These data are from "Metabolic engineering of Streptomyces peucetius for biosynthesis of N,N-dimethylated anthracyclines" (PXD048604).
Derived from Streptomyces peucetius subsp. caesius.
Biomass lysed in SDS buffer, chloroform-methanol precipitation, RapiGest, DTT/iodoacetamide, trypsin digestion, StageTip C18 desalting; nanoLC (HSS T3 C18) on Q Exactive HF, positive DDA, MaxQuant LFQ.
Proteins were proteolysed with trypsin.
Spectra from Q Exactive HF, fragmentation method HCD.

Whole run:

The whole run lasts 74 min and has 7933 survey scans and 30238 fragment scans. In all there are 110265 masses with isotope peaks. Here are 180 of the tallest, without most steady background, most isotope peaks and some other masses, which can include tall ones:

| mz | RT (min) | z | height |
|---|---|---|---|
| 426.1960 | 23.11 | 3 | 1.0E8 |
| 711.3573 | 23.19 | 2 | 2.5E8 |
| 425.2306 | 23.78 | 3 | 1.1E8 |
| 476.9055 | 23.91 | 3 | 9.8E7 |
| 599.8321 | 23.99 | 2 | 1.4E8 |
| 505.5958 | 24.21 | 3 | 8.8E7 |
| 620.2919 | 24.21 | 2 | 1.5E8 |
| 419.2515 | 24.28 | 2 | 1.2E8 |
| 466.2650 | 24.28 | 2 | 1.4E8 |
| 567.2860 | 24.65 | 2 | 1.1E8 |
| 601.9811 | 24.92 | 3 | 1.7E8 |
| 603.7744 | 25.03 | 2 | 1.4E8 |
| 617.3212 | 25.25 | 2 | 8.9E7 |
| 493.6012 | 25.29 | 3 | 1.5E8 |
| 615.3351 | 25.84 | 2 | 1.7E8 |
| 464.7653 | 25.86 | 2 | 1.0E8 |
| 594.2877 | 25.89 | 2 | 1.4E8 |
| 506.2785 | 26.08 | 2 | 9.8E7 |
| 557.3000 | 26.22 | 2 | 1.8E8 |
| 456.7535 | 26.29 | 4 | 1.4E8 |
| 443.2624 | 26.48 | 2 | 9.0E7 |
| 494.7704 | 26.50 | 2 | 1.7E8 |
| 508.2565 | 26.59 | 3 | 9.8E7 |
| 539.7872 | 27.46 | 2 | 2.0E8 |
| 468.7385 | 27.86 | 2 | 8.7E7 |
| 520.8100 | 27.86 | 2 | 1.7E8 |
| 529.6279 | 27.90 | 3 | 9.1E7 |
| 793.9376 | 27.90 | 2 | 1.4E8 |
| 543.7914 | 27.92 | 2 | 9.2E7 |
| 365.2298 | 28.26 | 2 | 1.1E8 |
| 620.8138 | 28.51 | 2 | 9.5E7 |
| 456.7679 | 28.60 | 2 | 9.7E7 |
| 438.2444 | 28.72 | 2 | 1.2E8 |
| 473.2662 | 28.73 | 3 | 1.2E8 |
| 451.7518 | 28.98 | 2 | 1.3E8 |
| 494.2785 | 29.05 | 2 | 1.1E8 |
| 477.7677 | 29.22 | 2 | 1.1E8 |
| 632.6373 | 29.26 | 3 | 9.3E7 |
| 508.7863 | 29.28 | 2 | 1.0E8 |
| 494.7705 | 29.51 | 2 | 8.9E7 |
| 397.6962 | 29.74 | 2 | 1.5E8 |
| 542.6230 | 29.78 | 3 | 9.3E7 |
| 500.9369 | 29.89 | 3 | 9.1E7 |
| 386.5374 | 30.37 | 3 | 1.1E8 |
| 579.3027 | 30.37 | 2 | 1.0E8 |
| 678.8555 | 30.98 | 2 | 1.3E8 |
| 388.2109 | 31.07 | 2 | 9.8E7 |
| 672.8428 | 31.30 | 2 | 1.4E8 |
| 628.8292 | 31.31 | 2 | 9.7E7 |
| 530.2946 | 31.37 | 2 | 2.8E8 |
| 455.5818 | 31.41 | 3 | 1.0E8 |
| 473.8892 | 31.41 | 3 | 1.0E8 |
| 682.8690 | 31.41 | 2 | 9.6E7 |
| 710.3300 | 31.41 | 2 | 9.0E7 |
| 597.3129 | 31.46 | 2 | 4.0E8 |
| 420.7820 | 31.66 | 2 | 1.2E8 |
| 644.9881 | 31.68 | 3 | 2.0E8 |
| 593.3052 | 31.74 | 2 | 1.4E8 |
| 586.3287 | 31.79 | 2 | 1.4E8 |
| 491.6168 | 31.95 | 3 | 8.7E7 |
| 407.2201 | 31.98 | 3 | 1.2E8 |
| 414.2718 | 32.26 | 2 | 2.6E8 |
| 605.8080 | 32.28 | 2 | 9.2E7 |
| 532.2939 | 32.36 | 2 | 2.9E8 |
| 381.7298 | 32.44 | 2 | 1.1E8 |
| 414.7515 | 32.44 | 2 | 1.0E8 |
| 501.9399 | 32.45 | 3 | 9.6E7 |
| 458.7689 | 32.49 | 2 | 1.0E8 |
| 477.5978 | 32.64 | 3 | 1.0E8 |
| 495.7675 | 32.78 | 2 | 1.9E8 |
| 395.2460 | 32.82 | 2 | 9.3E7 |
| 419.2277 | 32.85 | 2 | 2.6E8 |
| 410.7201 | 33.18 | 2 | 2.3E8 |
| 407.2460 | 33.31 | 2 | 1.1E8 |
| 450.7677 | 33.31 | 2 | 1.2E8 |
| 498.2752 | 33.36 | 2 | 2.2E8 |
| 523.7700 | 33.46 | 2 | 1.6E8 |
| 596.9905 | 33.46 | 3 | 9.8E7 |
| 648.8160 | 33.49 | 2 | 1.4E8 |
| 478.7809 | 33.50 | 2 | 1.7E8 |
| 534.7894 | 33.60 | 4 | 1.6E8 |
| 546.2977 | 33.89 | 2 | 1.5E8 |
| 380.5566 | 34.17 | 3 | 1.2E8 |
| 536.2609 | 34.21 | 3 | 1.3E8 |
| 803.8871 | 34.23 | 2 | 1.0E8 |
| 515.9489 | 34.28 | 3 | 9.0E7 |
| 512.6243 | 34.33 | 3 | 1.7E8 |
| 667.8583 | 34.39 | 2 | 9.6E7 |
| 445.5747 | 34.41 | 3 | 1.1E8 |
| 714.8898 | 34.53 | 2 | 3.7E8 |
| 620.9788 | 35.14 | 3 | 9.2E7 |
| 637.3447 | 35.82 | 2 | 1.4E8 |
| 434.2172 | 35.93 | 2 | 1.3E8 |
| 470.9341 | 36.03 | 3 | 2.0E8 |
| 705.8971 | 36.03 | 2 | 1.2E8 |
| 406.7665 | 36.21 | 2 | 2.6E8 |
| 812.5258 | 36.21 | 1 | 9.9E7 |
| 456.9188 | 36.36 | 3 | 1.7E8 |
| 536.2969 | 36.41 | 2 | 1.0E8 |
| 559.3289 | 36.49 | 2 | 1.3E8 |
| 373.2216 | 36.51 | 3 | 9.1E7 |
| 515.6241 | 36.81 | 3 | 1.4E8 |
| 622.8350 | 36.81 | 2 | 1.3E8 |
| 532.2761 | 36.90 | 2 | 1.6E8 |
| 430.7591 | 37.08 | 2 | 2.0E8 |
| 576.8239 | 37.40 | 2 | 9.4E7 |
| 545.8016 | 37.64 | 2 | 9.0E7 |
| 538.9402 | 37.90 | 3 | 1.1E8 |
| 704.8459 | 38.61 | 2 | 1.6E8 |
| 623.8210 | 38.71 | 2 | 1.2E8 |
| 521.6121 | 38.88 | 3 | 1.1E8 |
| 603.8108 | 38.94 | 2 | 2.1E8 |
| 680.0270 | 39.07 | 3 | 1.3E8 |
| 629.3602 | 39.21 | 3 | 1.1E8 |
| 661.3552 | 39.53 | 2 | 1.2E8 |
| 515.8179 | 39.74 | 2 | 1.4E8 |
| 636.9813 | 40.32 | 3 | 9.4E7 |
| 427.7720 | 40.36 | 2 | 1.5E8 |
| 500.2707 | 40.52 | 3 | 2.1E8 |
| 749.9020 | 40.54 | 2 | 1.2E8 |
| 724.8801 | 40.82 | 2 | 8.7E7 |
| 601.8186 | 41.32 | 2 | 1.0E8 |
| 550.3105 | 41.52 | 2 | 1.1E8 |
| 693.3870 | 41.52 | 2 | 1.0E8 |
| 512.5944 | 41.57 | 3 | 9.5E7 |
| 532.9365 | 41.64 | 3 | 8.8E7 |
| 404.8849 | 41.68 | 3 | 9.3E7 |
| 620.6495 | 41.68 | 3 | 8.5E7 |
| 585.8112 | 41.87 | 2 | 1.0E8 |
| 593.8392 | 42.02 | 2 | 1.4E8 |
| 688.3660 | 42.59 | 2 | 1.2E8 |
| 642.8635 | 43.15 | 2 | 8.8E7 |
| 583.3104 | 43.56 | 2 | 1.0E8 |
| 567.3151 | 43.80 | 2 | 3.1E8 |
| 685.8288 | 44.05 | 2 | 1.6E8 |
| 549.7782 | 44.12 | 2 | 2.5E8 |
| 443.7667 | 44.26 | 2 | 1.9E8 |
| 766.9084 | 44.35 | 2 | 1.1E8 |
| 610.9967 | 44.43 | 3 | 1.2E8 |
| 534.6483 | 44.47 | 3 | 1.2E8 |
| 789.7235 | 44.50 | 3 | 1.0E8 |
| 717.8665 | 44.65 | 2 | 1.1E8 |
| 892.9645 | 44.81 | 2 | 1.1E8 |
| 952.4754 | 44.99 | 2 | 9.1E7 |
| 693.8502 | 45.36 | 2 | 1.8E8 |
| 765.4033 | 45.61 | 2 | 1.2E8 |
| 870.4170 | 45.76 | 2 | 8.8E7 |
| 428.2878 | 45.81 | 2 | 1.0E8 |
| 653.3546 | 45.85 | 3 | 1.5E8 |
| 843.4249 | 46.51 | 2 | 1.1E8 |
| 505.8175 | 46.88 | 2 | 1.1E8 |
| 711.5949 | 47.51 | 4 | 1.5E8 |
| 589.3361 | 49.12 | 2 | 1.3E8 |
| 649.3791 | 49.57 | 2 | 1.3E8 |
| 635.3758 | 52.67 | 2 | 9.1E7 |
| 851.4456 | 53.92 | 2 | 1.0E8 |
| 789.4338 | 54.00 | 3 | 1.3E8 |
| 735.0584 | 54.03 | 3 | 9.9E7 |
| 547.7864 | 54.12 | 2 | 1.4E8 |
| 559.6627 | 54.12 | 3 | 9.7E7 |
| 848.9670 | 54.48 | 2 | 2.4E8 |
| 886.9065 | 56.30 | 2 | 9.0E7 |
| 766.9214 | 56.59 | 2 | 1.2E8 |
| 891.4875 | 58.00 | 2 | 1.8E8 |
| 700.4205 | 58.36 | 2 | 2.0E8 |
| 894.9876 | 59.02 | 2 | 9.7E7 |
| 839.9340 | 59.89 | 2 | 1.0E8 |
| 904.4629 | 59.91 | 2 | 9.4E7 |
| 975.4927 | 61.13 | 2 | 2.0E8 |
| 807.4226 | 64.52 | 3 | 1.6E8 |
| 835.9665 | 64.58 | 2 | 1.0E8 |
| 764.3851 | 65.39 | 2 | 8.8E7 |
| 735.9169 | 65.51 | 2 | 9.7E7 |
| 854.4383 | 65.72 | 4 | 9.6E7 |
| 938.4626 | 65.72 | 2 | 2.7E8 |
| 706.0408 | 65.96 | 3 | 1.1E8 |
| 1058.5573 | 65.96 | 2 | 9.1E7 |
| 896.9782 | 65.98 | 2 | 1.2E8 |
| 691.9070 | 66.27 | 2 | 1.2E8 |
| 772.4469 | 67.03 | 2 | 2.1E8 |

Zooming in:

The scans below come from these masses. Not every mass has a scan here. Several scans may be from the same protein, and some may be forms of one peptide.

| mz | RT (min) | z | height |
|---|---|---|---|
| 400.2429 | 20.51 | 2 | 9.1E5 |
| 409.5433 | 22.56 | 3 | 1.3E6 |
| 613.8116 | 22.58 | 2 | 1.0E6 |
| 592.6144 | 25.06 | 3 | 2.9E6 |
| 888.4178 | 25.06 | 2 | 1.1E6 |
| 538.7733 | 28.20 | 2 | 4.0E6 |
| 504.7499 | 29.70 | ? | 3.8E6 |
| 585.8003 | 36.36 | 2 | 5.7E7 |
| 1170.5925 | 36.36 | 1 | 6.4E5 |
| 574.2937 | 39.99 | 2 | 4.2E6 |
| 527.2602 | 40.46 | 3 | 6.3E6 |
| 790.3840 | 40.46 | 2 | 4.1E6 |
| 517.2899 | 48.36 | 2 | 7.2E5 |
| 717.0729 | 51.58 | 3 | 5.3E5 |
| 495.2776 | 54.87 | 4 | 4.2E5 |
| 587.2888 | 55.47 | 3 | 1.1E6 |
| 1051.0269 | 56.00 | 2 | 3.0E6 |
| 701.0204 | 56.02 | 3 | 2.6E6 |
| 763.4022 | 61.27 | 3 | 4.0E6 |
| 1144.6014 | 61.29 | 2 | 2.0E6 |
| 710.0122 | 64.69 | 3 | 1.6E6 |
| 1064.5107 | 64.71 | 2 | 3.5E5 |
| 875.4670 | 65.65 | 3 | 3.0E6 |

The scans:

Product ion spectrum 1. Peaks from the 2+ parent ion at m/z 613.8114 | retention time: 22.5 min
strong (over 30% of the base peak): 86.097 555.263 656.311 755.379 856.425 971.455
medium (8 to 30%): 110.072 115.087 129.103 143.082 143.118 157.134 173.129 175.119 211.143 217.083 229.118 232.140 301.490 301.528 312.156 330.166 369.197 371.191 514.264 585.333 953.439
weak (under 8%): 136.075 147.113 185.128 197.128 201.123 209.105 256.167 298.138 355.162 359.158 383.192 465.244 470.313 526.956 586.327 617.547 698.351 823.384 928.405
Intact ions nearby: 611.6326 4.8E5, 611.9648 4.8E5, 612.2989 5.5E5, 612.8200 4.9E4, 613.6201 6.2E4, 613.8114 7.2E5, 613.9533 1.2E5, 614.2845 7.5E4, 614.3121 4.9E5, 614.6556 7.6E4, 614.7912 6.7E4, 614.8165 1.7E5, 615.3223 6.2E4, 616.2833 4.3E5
Peptide call: AAIDTVTGEHGR (prob. 0.99)
Peak assignments:
- imm L/I, 86.097
- y6, 656.311
- y9, 971.455
- y8, 856.425
- y5, 555.263
- y7, 755.379
- b2, 143.082
- a2, 115.087
- imm H, 110.072
- y1, 175.119
- y3, 369.197
- int(ID), 229.118
- int(IDT), 330.166
- int(AI-28), 157.134
- y2, 232.140
- int(IDT-18), 312.156
- y9-18, 953.439
- b4, 371.191
- int(DT), 217.083
- int(TV-28), 173.129
- int(TV), 201.123
- b3, 256.167
- int(AI), 185.128

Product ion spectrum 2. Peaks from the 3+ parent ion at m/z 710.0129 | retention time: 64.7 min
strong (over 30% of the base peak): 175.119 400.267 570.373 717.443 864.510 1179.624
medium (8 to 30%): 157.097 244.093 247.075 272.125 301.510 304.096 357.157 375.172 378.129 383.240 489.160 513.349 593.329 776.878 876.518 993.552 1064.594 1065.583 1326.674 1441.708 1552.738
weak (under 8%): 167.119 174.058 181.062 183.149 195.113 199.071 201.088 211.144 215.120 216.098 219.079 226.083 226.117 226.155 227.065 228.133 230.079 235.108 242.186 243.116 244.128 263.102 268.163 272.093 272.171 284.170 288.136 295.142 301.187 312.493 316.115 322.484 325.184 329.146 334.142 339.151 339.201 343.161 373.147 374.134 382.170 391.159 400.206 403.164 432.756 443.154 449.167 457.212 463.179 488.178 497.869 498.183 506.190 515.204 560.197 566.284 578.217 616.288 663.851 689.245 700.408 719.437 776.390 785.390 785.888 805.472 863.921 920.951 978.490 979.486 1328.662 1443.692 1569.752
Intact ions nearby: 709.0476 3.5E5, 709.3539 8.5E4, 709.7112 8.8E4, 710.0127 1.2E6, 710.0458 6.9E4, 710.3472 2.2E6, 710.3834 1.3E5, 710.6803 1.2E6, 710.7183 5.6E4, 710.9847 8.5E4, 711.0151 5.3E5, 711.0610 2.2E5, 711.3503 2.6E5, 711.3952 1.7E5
Peptide call: GVMDGVQDFDAEFFGIPKR (prob. 0.99)
Peak assignments:
- y3, 400.267
- y5, 570.373
- y1, 175.119
- y7, 864.510
- y6, 717.443
- y10, 1179.624
- b2, 157.097
- y9, 1064.594
- int(MDG), 304.096
- y12, 1441.708
- int(MD), 247.075
- y11, 1326.674
- y8, 993.552
- int(QD), 244.093
- a4, 375.172
- y13-17^2, 776.878
- y3-17, 383.240
- int(DGV), 272.125
- y4, 513.349
- y13-17, 1552.738
- int(DFD), 378.129
- int(DF-28), 235.108
- int(IP-28), 183.149
- int(PK), 226.155
- y13^2 iso1, 785.888
- y13, 1569.752
- int(DF), 263.102
- b4, 403.164
- int(MD-28), 219.079
- int(VQ), 228.133
- int(IP), 211.144
- y7^2, 432.756
- int(QDFD), 506.190
- y13-18^2, 776.390
- y13^2, 785.390
- int(QDF), 391.159
- int(VQD), 343.161
- y16^2, 920.951
- int(FF), 295.142
- int(DFDA), 449.167
- int(DAE), 316.115
- int(AE), 201.088
- b3, 288.136
- y11^2, 663.851
- int(FDA), 334.142
- y6-17, 700.408
- int(FDAE), 463.179
- int(QD-28), 216.098

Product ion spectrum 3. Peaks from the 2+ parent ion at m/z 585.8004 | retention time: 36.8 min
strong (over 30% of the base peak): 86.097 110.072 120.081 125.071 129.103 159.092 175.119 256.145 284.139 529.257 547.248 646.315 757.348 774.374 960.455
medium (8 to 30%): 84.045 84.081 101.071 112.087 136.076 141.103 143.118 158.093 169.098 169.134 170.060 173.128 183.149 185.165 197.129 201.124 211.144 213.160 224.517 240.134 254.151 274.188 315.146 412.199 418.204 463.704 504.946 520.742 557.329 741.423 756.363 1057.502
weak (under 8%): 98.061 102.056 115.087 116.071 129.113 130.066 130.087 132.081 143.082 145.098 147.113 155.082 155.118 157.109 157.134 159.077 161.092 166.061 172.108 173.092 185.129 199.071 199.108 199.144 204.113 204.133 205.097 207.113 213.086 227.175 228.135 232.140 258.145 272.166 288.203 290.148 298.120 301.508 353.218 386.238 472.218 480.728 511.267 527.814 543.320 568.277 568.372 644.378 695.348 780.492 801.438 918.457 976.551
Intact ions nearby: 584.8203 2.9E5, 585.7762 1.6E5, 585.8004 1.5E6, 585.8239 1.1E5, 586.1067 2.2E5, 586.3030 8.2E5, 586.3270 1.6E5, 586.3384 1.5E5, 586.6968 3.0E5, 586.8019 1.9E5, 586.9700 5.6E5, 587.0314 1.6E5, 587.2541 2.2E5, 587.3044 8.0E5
Peptide call: IPWQVEQDR (prob. 0.99)
Peak assignments:
- y6, 774.374
- y1, 175.119
- imm L/I, 86.097
- y7, 960.455
- y5, 646.315
- int(PW), 284.139
- y8^2, 529.257
- int(PW-28), 256.145
- imm W, 159.092
- y6-17, 757.348
- y4, 547.248
- a2, 183.149
- int(PWQ), 412.199
- b2, 211.144
- y6-18, 756.363
- y8, 1057.502
- y3, 418.204
- imm Q, 101.071
- y1-17, 158.093
- imm E-18, 84.045
- y8-17^2, 520.742
- y5-17^2, 315.146
- imm R-17, 112.087
- imm E, 102.056
- int(PWQV), 511.267
- y7^2, 480.728
- y2, 290.148
- y7-17^2, 472.218
- imm R, 129.113
- int(QV), 228.135
- y1-18, 157.109

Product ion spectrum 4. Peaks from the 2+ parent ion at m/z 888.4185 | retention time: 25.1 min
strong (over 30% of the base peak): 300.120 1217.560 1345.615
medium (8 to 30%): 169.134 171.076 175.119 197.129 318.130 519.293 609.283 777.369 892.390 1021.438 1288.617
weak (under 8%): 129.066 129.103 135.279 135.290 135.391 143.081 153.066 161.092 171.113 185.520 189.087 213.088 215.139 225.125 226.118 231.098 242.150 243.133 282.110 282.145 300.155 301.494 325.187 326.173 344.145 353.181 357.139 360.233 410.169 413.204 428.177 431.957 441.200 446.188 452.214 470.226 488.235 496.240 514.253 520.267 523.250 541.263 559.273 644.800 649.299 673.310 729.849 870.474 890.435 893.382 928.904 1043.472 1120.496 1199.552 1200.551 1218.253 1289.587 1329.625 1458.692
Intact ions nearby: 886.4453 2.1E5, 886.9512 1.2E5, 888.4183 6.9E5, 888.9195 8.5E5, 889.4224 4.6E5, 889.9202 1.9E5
Peptide call: STEIGAPVEDQEC(cam)GKR (prob. 0.99)
From: XRE family transcriptional regulator (OGH68_25325, A0ABY6IC70)
Peak assignments:
- y10, 1217.560
- b3-18, 300.120
- y12, 1345.615
- y10^2, 609.283
- b2-18, 171.076
- b3, 318.130
- y6, 777.369
- y8, 1021.438
- int(PV), 197.129
- y1, 175.119
- y7, 892.390
- int(PV-28), 169.134
- y11^2, 644.800
- b2, 189.087
- y4, 520.267
- b5-18, 470.226
- y13, 1458.692
- y9, 1120.496
- b6-18, 541.263
- int(EIG), 300.155
- y12^2, 673.310
- int(PVE), 326.173
- int(EIG-18), 282.145
- b5, 488.235
- int(EI), 243.133
- int(EI-28), 215.139
- int(GAPV), 325.187
- int(PVED), 441.200
- b6, 559.273
- int(TE), 231.098
- int(VED), 344.145
- y3, 360.233
- b4-18, 413.204
- int(IG), 171.113
- int(IGA), 242.150
- int(GA), 129.066
- y13^2, 729.849
- y5, 649.299
- y10-18, 1199.552
- int(TE-18), 213.088
- a2, 161.092
- int(EI-18), 225.125
- int(GAP), 226.118

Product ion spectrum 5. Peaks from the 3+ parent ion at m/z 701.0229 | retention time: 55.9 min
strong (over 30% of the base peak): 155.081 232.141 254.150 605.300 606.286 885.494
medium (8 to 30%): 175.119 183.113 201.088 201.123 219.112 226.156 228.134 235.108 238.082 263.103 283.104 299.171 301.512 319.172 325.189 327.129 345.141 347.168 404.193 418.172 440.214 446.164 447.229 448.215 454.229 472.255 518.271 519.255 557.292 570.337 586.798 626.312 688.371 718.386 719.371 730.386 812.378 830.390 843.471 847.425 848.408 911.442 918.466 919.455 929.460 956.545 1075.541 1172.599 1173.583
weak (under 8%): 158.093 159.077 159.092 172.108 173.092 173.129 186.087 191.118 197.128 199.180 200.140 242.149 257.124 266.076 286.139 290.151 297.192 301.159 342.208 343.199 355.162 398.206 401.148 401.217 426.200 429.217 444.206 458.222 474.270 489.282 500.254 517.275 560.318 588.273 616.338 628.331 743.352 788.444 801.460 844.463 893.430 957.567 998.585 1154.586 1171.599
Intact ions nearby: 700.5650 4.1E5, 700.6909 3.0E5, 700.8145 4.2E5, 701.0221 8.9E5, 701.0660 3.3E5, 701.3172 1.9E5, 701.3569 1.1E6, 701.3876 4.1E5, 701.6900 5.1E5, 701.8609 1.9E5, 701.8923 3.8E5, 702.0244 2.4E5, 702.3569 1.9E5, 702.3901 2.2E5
Peptide call: LSAADVADSVPGVAELSATN(deam)GR (prob. 0.99)
Peak assignments:
- y2, 232.141
- y6, 606.286
- b3-18, 254.150
- y7, 719.371
- int(PGVAE), 454.229
- y9, 919.455
- y1, 175.119
- y12, 1172.599
- b4-18, 325.189
- y5, 519.255
- y3, 347.168
- y4, 448.215
- y8, 848.408
- b10-18, 911.442
- y12^2, 586.798
- b9-18, 812.378
- int(SAAD), 345.141
- y11, 1075.541
- b2-18, 183.113
- b2, 201.123
- b5-18, 440.214
- b6, 557.292
- b9, 830.390
- int(GVA), 228.134
- b10, 929.460
- y1-17, 158.093
- int(ADV), 286.139
- b5, 458.222
- b4, 343.199
- b8, 743.352
- y6-18, 588.273
- b7, 628.331
- a2, 173.129
- y12-18, 1154.586

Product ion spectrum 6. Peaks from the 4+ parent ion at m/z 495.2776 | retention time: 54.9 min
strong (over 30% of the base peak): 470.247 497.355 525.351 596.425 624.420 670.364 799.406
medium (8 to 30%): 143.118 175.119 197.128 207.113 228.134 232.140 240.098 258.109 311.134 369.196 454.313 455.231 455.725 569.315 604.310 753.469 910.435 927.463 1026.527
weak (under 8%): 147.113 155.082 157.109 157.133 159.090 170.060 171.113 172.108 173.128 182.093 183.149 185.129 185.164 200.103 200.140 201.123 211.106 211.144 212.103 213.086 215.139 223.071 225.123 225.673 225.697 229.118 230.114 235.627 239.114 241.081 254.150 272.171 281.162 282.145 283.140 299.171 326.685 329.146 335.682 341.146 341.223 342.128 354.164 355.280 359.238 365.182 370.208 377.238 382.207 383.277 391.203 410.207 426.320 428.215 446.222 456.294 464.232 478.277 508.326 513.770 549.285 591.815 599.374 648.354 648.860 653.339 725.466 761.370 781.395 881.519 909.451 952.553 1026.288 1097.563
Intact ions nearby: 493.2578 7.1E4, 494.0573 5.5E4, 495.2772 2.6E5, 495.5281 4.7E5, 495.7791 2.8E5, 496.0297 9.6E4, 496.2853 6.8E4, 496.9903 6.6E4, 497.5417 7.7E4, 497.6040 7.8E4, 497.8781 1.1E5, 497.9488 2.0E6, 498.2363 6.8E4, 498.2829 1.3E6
Peptide call: RLLAAVEQAVQETVTHGR (prob. 0.99)
Peak assignments:
- b5, 525.351
- b6, 624.420
- a5, 497.355
- y4, 470.247
- y6, 670.364
- y7, 799.406
- a6, 596.425
- b4, 454.313
- y8, 927.463
- y8-17^2, 455.725
- int(EQ-18), 240.098
- y8-18^2, 455.231
- y1, 175.119
- b7, 753.469
- int(EQA-18), 311.134
- y2, 232.140
- y5, 569.315
- y3, 369.196
- int(AV-28), 143.118
- int(EQ), 258.109
- int(VQ), 228.134
- y9, 1026.527
- y8-17, 910.435
- y11-18^2, 604.310
- a4, 426.320
- int(QAV), 299.171
- int(TV), 201.123
- a7, 725.466
- int(AV), 171.113
- int(QA-28), 172.108
- y8-18, 909.451
- y9^2, 513.770
- int(EQA), 329.146
- y7-18, 781.395
- y8^2, 464.232
- b9, 952.553
- int(VE), 229.118
- y10, 1097.563
- b3, 383.277
- y1-18, 157.109
- y10^2, 549.285
- int(LA), 185.129
- int(VQ-28), 200.140
- b8, 881.519
- int(TV-28), 173.128
- y4^2, 235.627
- a3, 355.280
- int(VE-18), 211.106
- y6-17, 653.339
- int(EQ-28), 230.114
- y7-18^2, 391.203
- b5-17, 508.326
- int(QA), 200.103
- b7^2, 377.238
- int(TH), 239.114
- int(LA-28), 157.133
- y6^2, 335.682
- int(AVEQ), 428.215

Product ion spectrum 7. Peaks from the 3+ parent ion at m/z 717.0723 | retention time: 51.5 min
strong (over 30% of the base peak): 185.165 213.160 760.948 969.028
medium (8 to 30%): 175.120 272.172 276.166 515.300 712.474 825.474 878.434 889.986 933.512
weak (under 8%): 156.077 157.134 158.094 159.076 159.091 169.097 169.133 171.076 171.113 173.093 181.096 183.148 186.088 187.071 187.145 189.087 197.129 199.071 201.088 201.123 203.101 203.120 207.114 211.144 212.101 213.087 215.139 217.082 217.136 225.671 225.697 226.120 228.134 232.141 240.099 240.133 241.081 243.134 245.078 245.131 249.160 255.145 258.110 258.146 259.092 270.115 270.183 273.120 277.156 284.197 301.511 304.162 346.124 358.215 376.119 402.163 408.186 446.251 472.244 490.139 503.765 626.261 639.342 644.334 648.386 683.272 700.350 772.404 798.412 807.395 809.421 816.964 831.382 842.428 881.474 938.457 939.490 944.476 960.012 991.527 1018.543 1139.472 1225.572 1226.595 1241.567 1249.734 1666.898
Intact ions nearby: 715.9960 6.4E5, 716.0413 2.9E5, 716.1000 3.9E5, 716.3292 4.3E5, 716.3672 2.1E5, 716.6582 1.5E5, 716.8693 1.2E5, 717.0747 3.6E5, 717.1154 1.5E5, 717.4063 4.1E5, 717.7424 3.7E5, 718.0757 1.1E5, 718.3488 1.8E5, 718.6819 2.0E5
Peptide call: LVASEEPQAALRGDTLLLPR (prob. 0.99)
Peak assignments:
- y18^2, 969.028
- a2, 185.165
- y14^2, 760.948
- b2, 213.160
- y17^2, 933.512
- y15^2, 825.474
- y1, 175.120
- y6, 712.474
- y2, 272.172
- y16^2, 889.986
- y2-17, 255.145
- b3, 284.197
- int(VA), 171.113
- int(AS), 159.076
- y18-18^2, 960.012
- int(SE), 217.082
- int(SEE), 346.124
- int(TL-18), 197.129
- y19^2, 1018.543
- y15-17^2, 816.964
- int(SE-18), 199.071
- y1-17, 158.094
- int(TL), 215.139
- int(VAS), 258.146
- int(SE-28), 189.087
- int(VAS-18), 240.133
- int(PQ), 226.120
- y16-17^2, 881.474
- y12^2, 648.386
- int(LP), 211.144
- int(EE-18), 241.081
- int(LP-28), 183.148
- int(EE), 259.092
- int(TL-28), 187.145

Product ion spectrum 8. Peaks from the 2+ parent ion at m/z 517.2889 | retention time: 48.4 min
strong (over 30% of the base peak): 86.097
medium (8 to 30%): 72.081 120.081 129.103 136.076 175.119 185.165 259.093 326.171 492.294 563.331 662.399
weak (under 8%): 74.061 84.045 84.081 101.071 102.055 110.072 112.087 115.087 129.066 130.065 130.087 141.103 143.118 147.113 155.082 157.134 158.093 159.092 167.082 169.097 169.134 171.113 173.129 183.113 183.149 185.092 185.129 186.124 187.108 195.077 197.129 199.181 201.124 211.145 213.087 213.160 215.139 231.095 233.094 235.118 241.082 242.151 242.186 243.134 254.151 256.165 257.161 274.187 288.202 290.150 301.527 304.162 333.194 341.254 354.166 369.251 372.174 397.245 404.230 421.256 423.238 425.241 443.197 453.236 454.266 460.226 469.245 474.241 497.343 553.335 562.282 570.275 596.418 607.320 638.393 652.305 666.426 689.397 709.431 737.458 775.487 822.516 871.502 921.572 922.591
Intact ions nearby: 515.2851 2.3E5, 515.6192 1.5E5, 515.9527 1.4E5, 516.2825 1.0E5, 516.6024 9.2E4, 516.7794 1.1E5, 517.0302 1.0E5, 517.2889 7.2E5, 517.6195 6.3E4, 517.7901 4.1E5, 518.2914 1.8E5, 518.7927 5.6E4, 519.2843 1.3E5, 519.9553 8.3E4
Peptide call: EELVAAFVR (prob. 0.99)
From: XRE family transcriptional regulator (OGH68_25325, A0ABY6IC70)
Peak assignments:
- imm L/I, 86.097
- imm V, 72.081
- y5, 563.331
- int(LV-28), 185.165
- y1, 175.119
- y6, 662.399
- imm F, 120.081
- y4, 492.294
- b2, 259.093
- b3-18, 354.166
- a2, 231.095
- y7, 775.487
- b2-18, 241.082
- imm E-18, 84.045
- int(LV), 213.160
- y3, 421.256
- a1, 102.055
- int(VA-28), 143.118
- y2-17, 257.161
- int(EL-28), 215.139
- y2, 274.187
- y1-17, 158.093
- int(VA), 171.113
- b3, 372.174
- int(AAF), 290.150
- y3-17, 404.230
- imm R-17, 112.087
- b4-18, 453.236
- int(EL), 243.134
- int(VAA), 242.151

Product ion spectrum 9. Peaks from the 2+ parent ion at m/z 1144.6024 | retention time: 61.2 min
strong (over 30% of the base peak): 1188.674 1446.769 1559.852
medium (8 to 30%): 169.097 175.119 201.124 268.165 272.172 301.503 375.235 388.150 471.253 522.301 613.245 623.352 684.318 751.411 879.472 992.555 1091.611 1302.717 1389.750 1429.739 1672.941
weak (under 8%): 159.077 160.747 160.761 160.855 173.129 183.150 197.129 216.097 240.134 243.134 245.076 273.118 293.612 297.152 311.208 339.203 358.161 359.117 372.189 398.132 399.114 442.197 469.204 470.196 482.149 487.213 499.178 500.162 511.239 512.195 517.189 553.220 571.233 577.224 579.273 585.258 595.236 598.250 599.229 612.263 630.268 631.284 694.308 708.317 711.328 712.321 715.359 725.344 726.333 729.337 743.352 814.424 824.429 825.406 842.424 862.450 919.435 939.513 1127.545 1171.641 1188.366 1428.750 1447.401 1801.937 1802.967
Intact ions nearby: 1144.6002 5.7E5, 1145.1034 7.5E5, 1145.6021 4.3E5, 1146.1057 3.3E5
Peptide call: VTGNDELLGSNPVLQQTFSIR (prob. 0.99)
Peak assignments:
- y13, 1446.769
- y10, 1188.674
- y14, 1559.852
- y8, 992.555
- y11, 1302.717
- y7, 879.472
- y12, 1389.750
- y6, 751.411
- y1, 175.119
- y5, 623.352
- y3, 375.235
- int(TGND), 388.150
- int(LQQT), 471.253
- y15, 1672.941
- y4, 522.301
- y13-17, 1429.739
- b2, 201.124
- y9, 1091.611
- int(DEL), 358.161
- b6-18, 598.250
- b7, 729.337
- b6-17, 599.229
- int(DE), 245.076
- b7-18, 711.328
- b7-17, 712.321
- a2, 173.129
- b5-18, 469.204
- b8-17, 825.406
- b3-18, 240.134
- int(TGN), 273.118
- int(TG), 159.077
- y7-17, 862.450
- b5, 487.213
- y13-18, 1428.750
- b8, 842.424
- y10-17, 1171.641
- int(PV), 197.129
- int(EL), 243.134
- b4, 372.189
- int(NDE), 359.117

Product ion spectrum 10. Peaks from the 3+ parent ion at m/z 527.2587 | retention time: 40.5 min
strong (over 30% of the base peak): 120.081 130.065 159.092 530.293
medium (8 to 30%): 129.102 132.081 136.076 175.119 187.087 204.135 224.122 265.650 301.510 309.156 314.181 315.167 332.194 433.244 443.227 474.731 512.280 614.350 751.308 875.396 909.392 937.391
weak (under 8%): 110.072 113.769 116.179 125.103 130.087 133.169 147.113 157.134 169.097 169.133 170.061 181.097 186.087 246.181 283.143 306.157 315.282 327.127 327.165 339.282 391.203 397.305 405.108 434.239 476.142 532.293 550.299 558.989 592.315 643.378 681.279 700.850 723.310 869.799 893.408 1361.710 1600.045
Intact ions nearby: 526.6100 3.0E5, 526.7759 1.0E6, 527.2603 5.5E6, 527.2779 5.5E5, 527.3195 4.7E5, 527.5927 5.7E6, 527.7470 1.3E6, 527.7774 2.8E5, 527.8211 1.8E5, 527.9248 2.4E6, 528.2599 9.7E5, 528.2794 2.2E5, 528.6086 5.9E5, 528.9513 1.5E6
Peptide call: KFDC(cam)EAWIPTQGK (prob. 0.99)
Peak assignments:
- y5, 530.293
- imm W, 159.092
- imm F, 120.081
- b6, 751.308
- y1-18, 129.102
- b7, 937.391
- y4, 433.244
- y5^2, 265.650
- y3-17, 315.167
- int(PTQ-18), 309.156
- y3, 332.194
- a7, 909.392
- y3-18, 314.181
- y5-18, 512.280
- y2, 204.135
- int(PTQ), 327.165
- y1, 147.113
- int(DC(cam)EA), 476.142
- y1-17, 130.087
- y6, 643.378
- b3, 391.203
- int(QG), 186.087
- int(DC(cam)E), 405.108
- a6, 723.310

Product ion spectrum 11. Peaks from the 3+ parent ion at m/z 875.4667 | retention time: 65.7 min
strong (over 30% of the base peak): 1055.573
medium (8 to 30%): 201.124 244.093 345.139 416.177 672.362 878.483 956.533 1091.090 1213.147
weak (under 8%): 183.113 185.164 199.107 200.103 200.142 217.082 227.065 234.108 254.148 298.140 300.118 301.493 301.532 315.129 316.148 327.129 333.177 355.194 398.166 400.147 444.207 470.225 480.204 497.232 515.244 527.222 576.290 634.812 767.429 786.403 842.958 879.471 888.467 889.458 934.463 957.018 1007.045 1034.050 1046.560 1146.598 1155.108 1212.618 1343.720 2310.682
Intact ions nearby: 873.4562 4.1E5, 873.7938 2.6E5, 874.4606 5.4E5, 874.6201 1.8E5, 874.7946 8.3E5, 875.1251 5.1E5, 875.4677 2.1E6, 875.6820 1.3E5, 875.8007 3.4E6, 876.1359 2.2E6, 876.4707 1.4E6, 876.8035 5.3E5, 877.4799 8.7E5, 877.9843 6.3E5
Peptide call: VTDQAPTGVALLDGRLEQLASWAGR (prob. 0.99)
Peak assignments:
- y20^2, 1055.573
- y12^2, 672.362
- y21^2, 1091.090
- int(DQ), 244.093
- int(TDQA), 416.177
- b2, 201.124
- int(TDQ), 345.139
- y16^2, 878.483
- y18^2, 956.533
- b5, 515.244
- int(DQA), 315.129
- y19^2, 1007.045
- y23^2, 1212.618
- y22-17^2, 1146.598
- y20-18^2, 1046.560
- b4, 444.207
- b3-18, 298.140
- int(TD), 217.082
- y14^2, 786.403
- y12, 1343.720
- y22^2, 1155.108
- y8, 888.467
- int(PT), 199.107
- b2-18, 183.113
- int(TDQ-18), 327.129
- int(QA), 200.103
- y5, 576.290
- b5-18, 497.232
- y15^2, 842.958
- int(PTGV), 355.194
- b3, 316.148

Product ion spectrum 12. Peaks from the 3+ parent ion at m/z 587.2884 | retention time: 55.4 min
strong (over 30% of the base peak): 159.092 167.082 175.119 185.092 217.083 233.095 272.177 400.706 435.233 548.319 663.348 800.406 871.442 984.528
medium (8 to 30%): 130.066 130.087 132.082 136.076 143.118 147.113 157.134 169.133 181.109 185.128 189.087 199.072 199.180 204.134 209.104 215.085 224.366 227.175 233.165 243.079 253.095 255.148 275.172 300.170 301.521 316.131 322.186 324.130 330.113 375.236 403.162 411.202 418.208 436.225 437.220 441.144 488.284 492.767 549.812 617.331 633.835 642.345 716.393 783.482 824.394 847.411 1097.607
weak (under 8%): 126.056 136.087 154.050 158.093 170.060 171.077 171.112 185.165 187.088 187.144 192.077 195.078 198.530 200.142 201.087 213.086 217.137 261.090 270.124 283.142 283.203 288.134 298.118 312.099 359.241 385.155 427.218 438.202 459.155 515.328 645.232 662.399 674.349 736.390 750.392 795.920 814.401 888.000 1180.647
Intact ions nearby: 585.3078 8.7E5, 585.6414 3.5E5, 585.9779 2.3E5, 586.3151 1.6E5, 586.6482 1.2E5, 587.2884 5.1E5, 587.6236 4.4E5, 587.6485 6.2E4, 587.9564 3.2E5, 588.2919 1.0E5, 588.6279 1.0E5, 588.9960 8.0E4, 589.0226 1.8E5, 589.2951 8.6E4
Peptide call: EMSEWLLAHDLPYR (prob. 0.99)
Peak assignments:
- imm W, 159.092
- y7, 871.442
- y4, 548.319
- y6^2, 400.706
- y5, 663.348
- y6, 800.406
- y1, 175.119
- y8, 984.528
- y3, 435.233
- a2, 233.095
- int(WL-28), 272.177
- int(SE), 217.083
- int(SE-18), 199.072
- int(SEW), 403.162
- y7^2, 436.225
- imm Y, 136.076
- y8^2, 492.767
- y9, 1097.607
- int(AH), 209.104
- int(SE-28), 189.087
- int(WL), 300.170
- b3-18, 330.113
- int(LL-28), 199.180
- int(HD), 253.095
- int(AHD), 324.130
- b2-18, 243.079
- int(LA), 185.128
- y10^2, 642.345
- y10-17^2, 633.835
- int(LAH), 322.186
- int(EW), 316.131
- y3-17, 418.208
- int(LA-28), 157.134
- int(AH-28), 181.109
- int(LL), 227.175
- b2, 261.090
- b5-18, 645.232
- y12^2, 750.392
- y7-18^2, 427.218
- y1-17, 158.093
- b4-18, 459.155
- int(EW-18), 298.118
- int(EW-28), 288.134

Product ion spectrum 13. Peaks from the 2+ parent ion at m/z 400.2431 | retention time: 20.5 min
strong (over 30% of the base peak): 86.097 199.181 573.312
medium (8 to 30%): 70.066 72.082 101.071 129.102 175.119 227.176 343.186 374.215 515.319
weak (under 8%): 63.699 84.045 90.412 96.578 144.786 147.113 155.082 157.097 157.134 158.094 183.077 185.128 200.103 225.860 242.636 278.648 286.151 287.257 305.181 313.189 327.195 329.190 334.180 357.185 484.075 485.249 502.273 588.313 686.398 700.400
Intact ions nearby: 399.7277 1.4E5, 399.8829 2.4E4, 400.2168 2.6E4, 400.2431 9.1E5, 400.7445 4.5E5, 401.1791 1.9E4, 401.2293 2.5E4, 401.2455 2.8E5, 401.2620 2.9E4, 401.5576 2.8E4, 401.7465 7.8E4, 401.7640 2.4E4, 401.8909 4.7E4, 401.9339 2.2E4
Peptide call: LLAQAQR (prob. 0.99)
From: Uncharacterized protein (OGH68_07040, A0ABY6I5I3)
Peak assignments:
- imm L/I, 86.097
- a2, 199.181
- y5, 573.312
- b2, 227.176
- y1, 175.119
- y3, 374.215
- imm Q, 101.071
- y4, 502.273
- y6, 686.398
- int(LAQ), 313.189
- int(AQ), 200.103
- imm Q-17, 84.045
- y4-17, 485.249
- int(LA), 185.128
- y3-17, 357.185
- int(LA-28), 157.134
- y2-17, 286.151
- y1-17, 158.094
- y5-17^2, 278.648

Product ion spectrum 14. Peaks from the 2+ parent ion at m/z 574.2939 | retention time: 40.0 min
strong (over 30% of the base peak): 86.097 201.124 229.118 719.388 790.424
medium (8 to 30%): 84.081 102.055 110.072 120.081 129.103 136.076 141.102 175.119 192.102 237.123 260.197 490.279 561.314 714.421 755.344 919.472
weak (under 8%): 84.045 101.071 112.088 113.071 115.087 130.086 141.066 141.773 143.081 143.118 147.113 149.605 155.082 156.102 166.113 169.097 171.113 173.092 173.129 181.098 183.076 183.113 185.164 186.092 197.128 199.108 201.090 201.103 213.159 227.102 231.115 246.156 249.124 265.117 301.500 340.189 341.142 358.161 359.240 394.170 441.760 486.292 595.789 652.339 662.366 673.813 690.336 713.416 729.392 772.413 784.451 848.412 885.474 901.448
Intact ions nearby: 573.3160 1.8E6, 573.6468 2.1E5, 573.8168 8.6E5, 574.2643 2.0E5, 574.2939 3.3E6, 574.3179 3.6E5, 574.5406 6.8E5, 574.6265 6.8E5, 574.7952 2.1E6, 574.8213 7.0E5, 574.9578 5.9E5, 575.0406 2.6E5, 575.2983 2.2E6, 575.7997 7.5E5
Peptide call: DLEAGTAMLAR (prob. 0.99)
Peak assignments:
- a2, 201.124
- imm L/I, 86.097
- y8, 790.424
- y7, 719.388
- b2, 229.118
- y1, 175.119
- y9, 919.472
- y5, 561.314
- y4, 490.279
- imm E, 102.055
- b3, 358.161
- imm E-18, 84.045
- y3, 359.240
- int(TA), 173.092
- y2, 246.156
- int(TA-18), 155.082
- y6, 662.366
- y9-18, 901.448
- y8-18, 772.413
- imm R-17, 112.088

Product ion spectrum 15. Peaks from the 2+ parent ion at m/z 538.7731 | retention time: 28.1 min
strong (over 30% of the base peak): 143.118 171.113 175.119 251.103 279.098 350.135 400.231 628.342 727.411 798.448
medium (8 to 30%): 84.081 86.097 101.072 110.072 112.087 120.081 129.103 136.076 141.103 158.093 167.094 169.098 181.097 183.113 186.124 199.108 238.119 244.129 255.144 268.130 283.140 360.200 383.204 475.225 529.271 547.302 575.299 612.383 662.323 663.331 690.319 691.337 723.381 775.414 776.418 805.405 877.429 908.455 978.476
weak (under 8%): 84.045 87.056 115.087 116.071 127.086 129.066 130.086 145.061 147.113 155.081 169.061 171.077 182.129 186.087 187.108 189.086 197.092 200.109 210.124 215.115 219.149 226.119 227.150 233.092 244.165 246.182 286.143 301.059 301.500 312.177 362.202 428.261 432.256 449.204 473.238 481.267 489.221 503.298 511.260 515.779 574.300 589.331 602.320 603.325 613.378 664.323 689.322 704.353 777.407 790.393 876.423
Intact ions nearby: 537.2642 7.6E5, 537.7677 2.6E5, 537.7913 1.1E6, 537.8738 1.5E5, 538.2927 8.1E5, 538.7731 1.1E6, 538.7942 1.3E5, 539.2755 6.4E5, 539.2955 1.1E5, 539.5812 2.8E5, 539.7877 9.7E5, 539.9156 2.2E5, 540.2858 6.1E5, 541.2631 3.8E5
Peptide call: DYAVVEPQR (prob. 0.99)
From: Uncharacterized protein (OGH68_07040, A0ABY6I5I3)
Peak assignments:
- a2, 251.103
- b2, 279.098
- y5, 628.342
- y1, 175.119
- b3, 350.135
- y3, 400.231
- y7, 798.448
- y6, 727.411
- imm Y, 136.076
- y4, 529.271
- y3-17, 383.204
- imm Q, 101.072
- y1-17, 158.093
- imm R-17, 112.087
- imm E-18, 84.045
- b4, 449.204
- y4-18, 511.260

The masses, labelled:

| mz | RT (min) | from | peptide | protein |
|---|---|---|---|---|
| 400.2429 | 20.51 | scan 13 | LLAQAQR | Uncharacterized protein (A0ABY6I5I3) |
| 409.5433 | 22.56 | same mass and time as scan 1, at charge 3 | AAIDTVTGEHGR | - |
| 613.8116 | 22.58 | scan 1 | AAIDTVTGEHGR | - |
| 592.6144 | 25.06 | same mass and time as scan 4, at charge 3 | STEIGAPVEDQEC(cam)GKR | XRE family transcriptional regulator (A0ABY6IC70) |
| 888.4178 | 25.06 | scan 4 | STEIGAPVEDQEC(cam)GKR | XRE family transcriptional regulator (A0ABY6IC70) |
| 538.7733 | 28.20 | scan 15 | DYAVVEPQR | Uncharacterized protein (A0ABY6I5I3) |
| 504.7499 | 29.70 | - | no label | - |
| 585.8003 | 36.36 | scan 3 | IPWQVEQDR | - |
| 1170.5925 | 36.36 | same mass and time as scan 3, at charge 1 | IPWQVEQDR | - |
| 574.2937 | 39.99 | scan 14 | DLEAGTAMLAR | - |
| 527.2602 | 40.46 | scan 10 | KFDC(cam)EAWIPTQGK | - |
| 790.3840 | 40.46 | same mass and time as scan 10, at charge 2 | KFDC(cam)EAWIPTQGK | - |
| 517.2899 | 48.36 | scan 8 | EELVAAFVR | XRE family transcriptional regulator (A0ABY6IC70) |
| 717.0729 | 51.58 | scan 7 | LVASEEPQAALRGDTLLLPR | - |
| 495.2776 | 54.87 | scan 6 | RLLAAVEQAVQETVTHGR | - |
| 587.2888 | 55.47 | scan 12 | EMSEWLLAHDLPYR | - |
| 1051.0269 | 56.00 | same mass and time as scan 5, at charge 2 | LSAADVADSVPGVAELSATN(deam)GR | - |
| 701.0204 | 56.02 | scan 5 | LSAADVADSVPGVAELSATN(deam)GR | - |
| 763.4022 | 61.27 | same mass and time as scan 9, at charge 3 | VTGNDELLGSNPVLQQTFSIR | - |
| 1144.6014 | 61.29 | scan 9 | VTGNDELLGSNPVLQQTFSIR | - |
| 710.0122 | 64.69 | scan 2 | GVMDGVQDFDAEFFGIPKR | - |
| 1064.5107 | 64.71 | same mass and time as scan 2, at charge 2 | GVMDGVQDFDAEFFGIPKR | - |
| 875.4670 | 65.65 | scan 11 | VTDQAPTGVALLDGRLEQLASWAGR | - |

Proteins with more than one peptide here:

- Scans 4 and 8: 2 peptides of XRE family transcriptional regulator (OGH68_25325, A0ABY6IC70). These scans cover residues 84-92 and 295-310 of its 386 residues.
- Scans 13 and 15: 2 peptides of Uncharacterized protein (OGH68_07040, A0ABY6I5I3). These scans cover residues 97-112 of its 219 residues.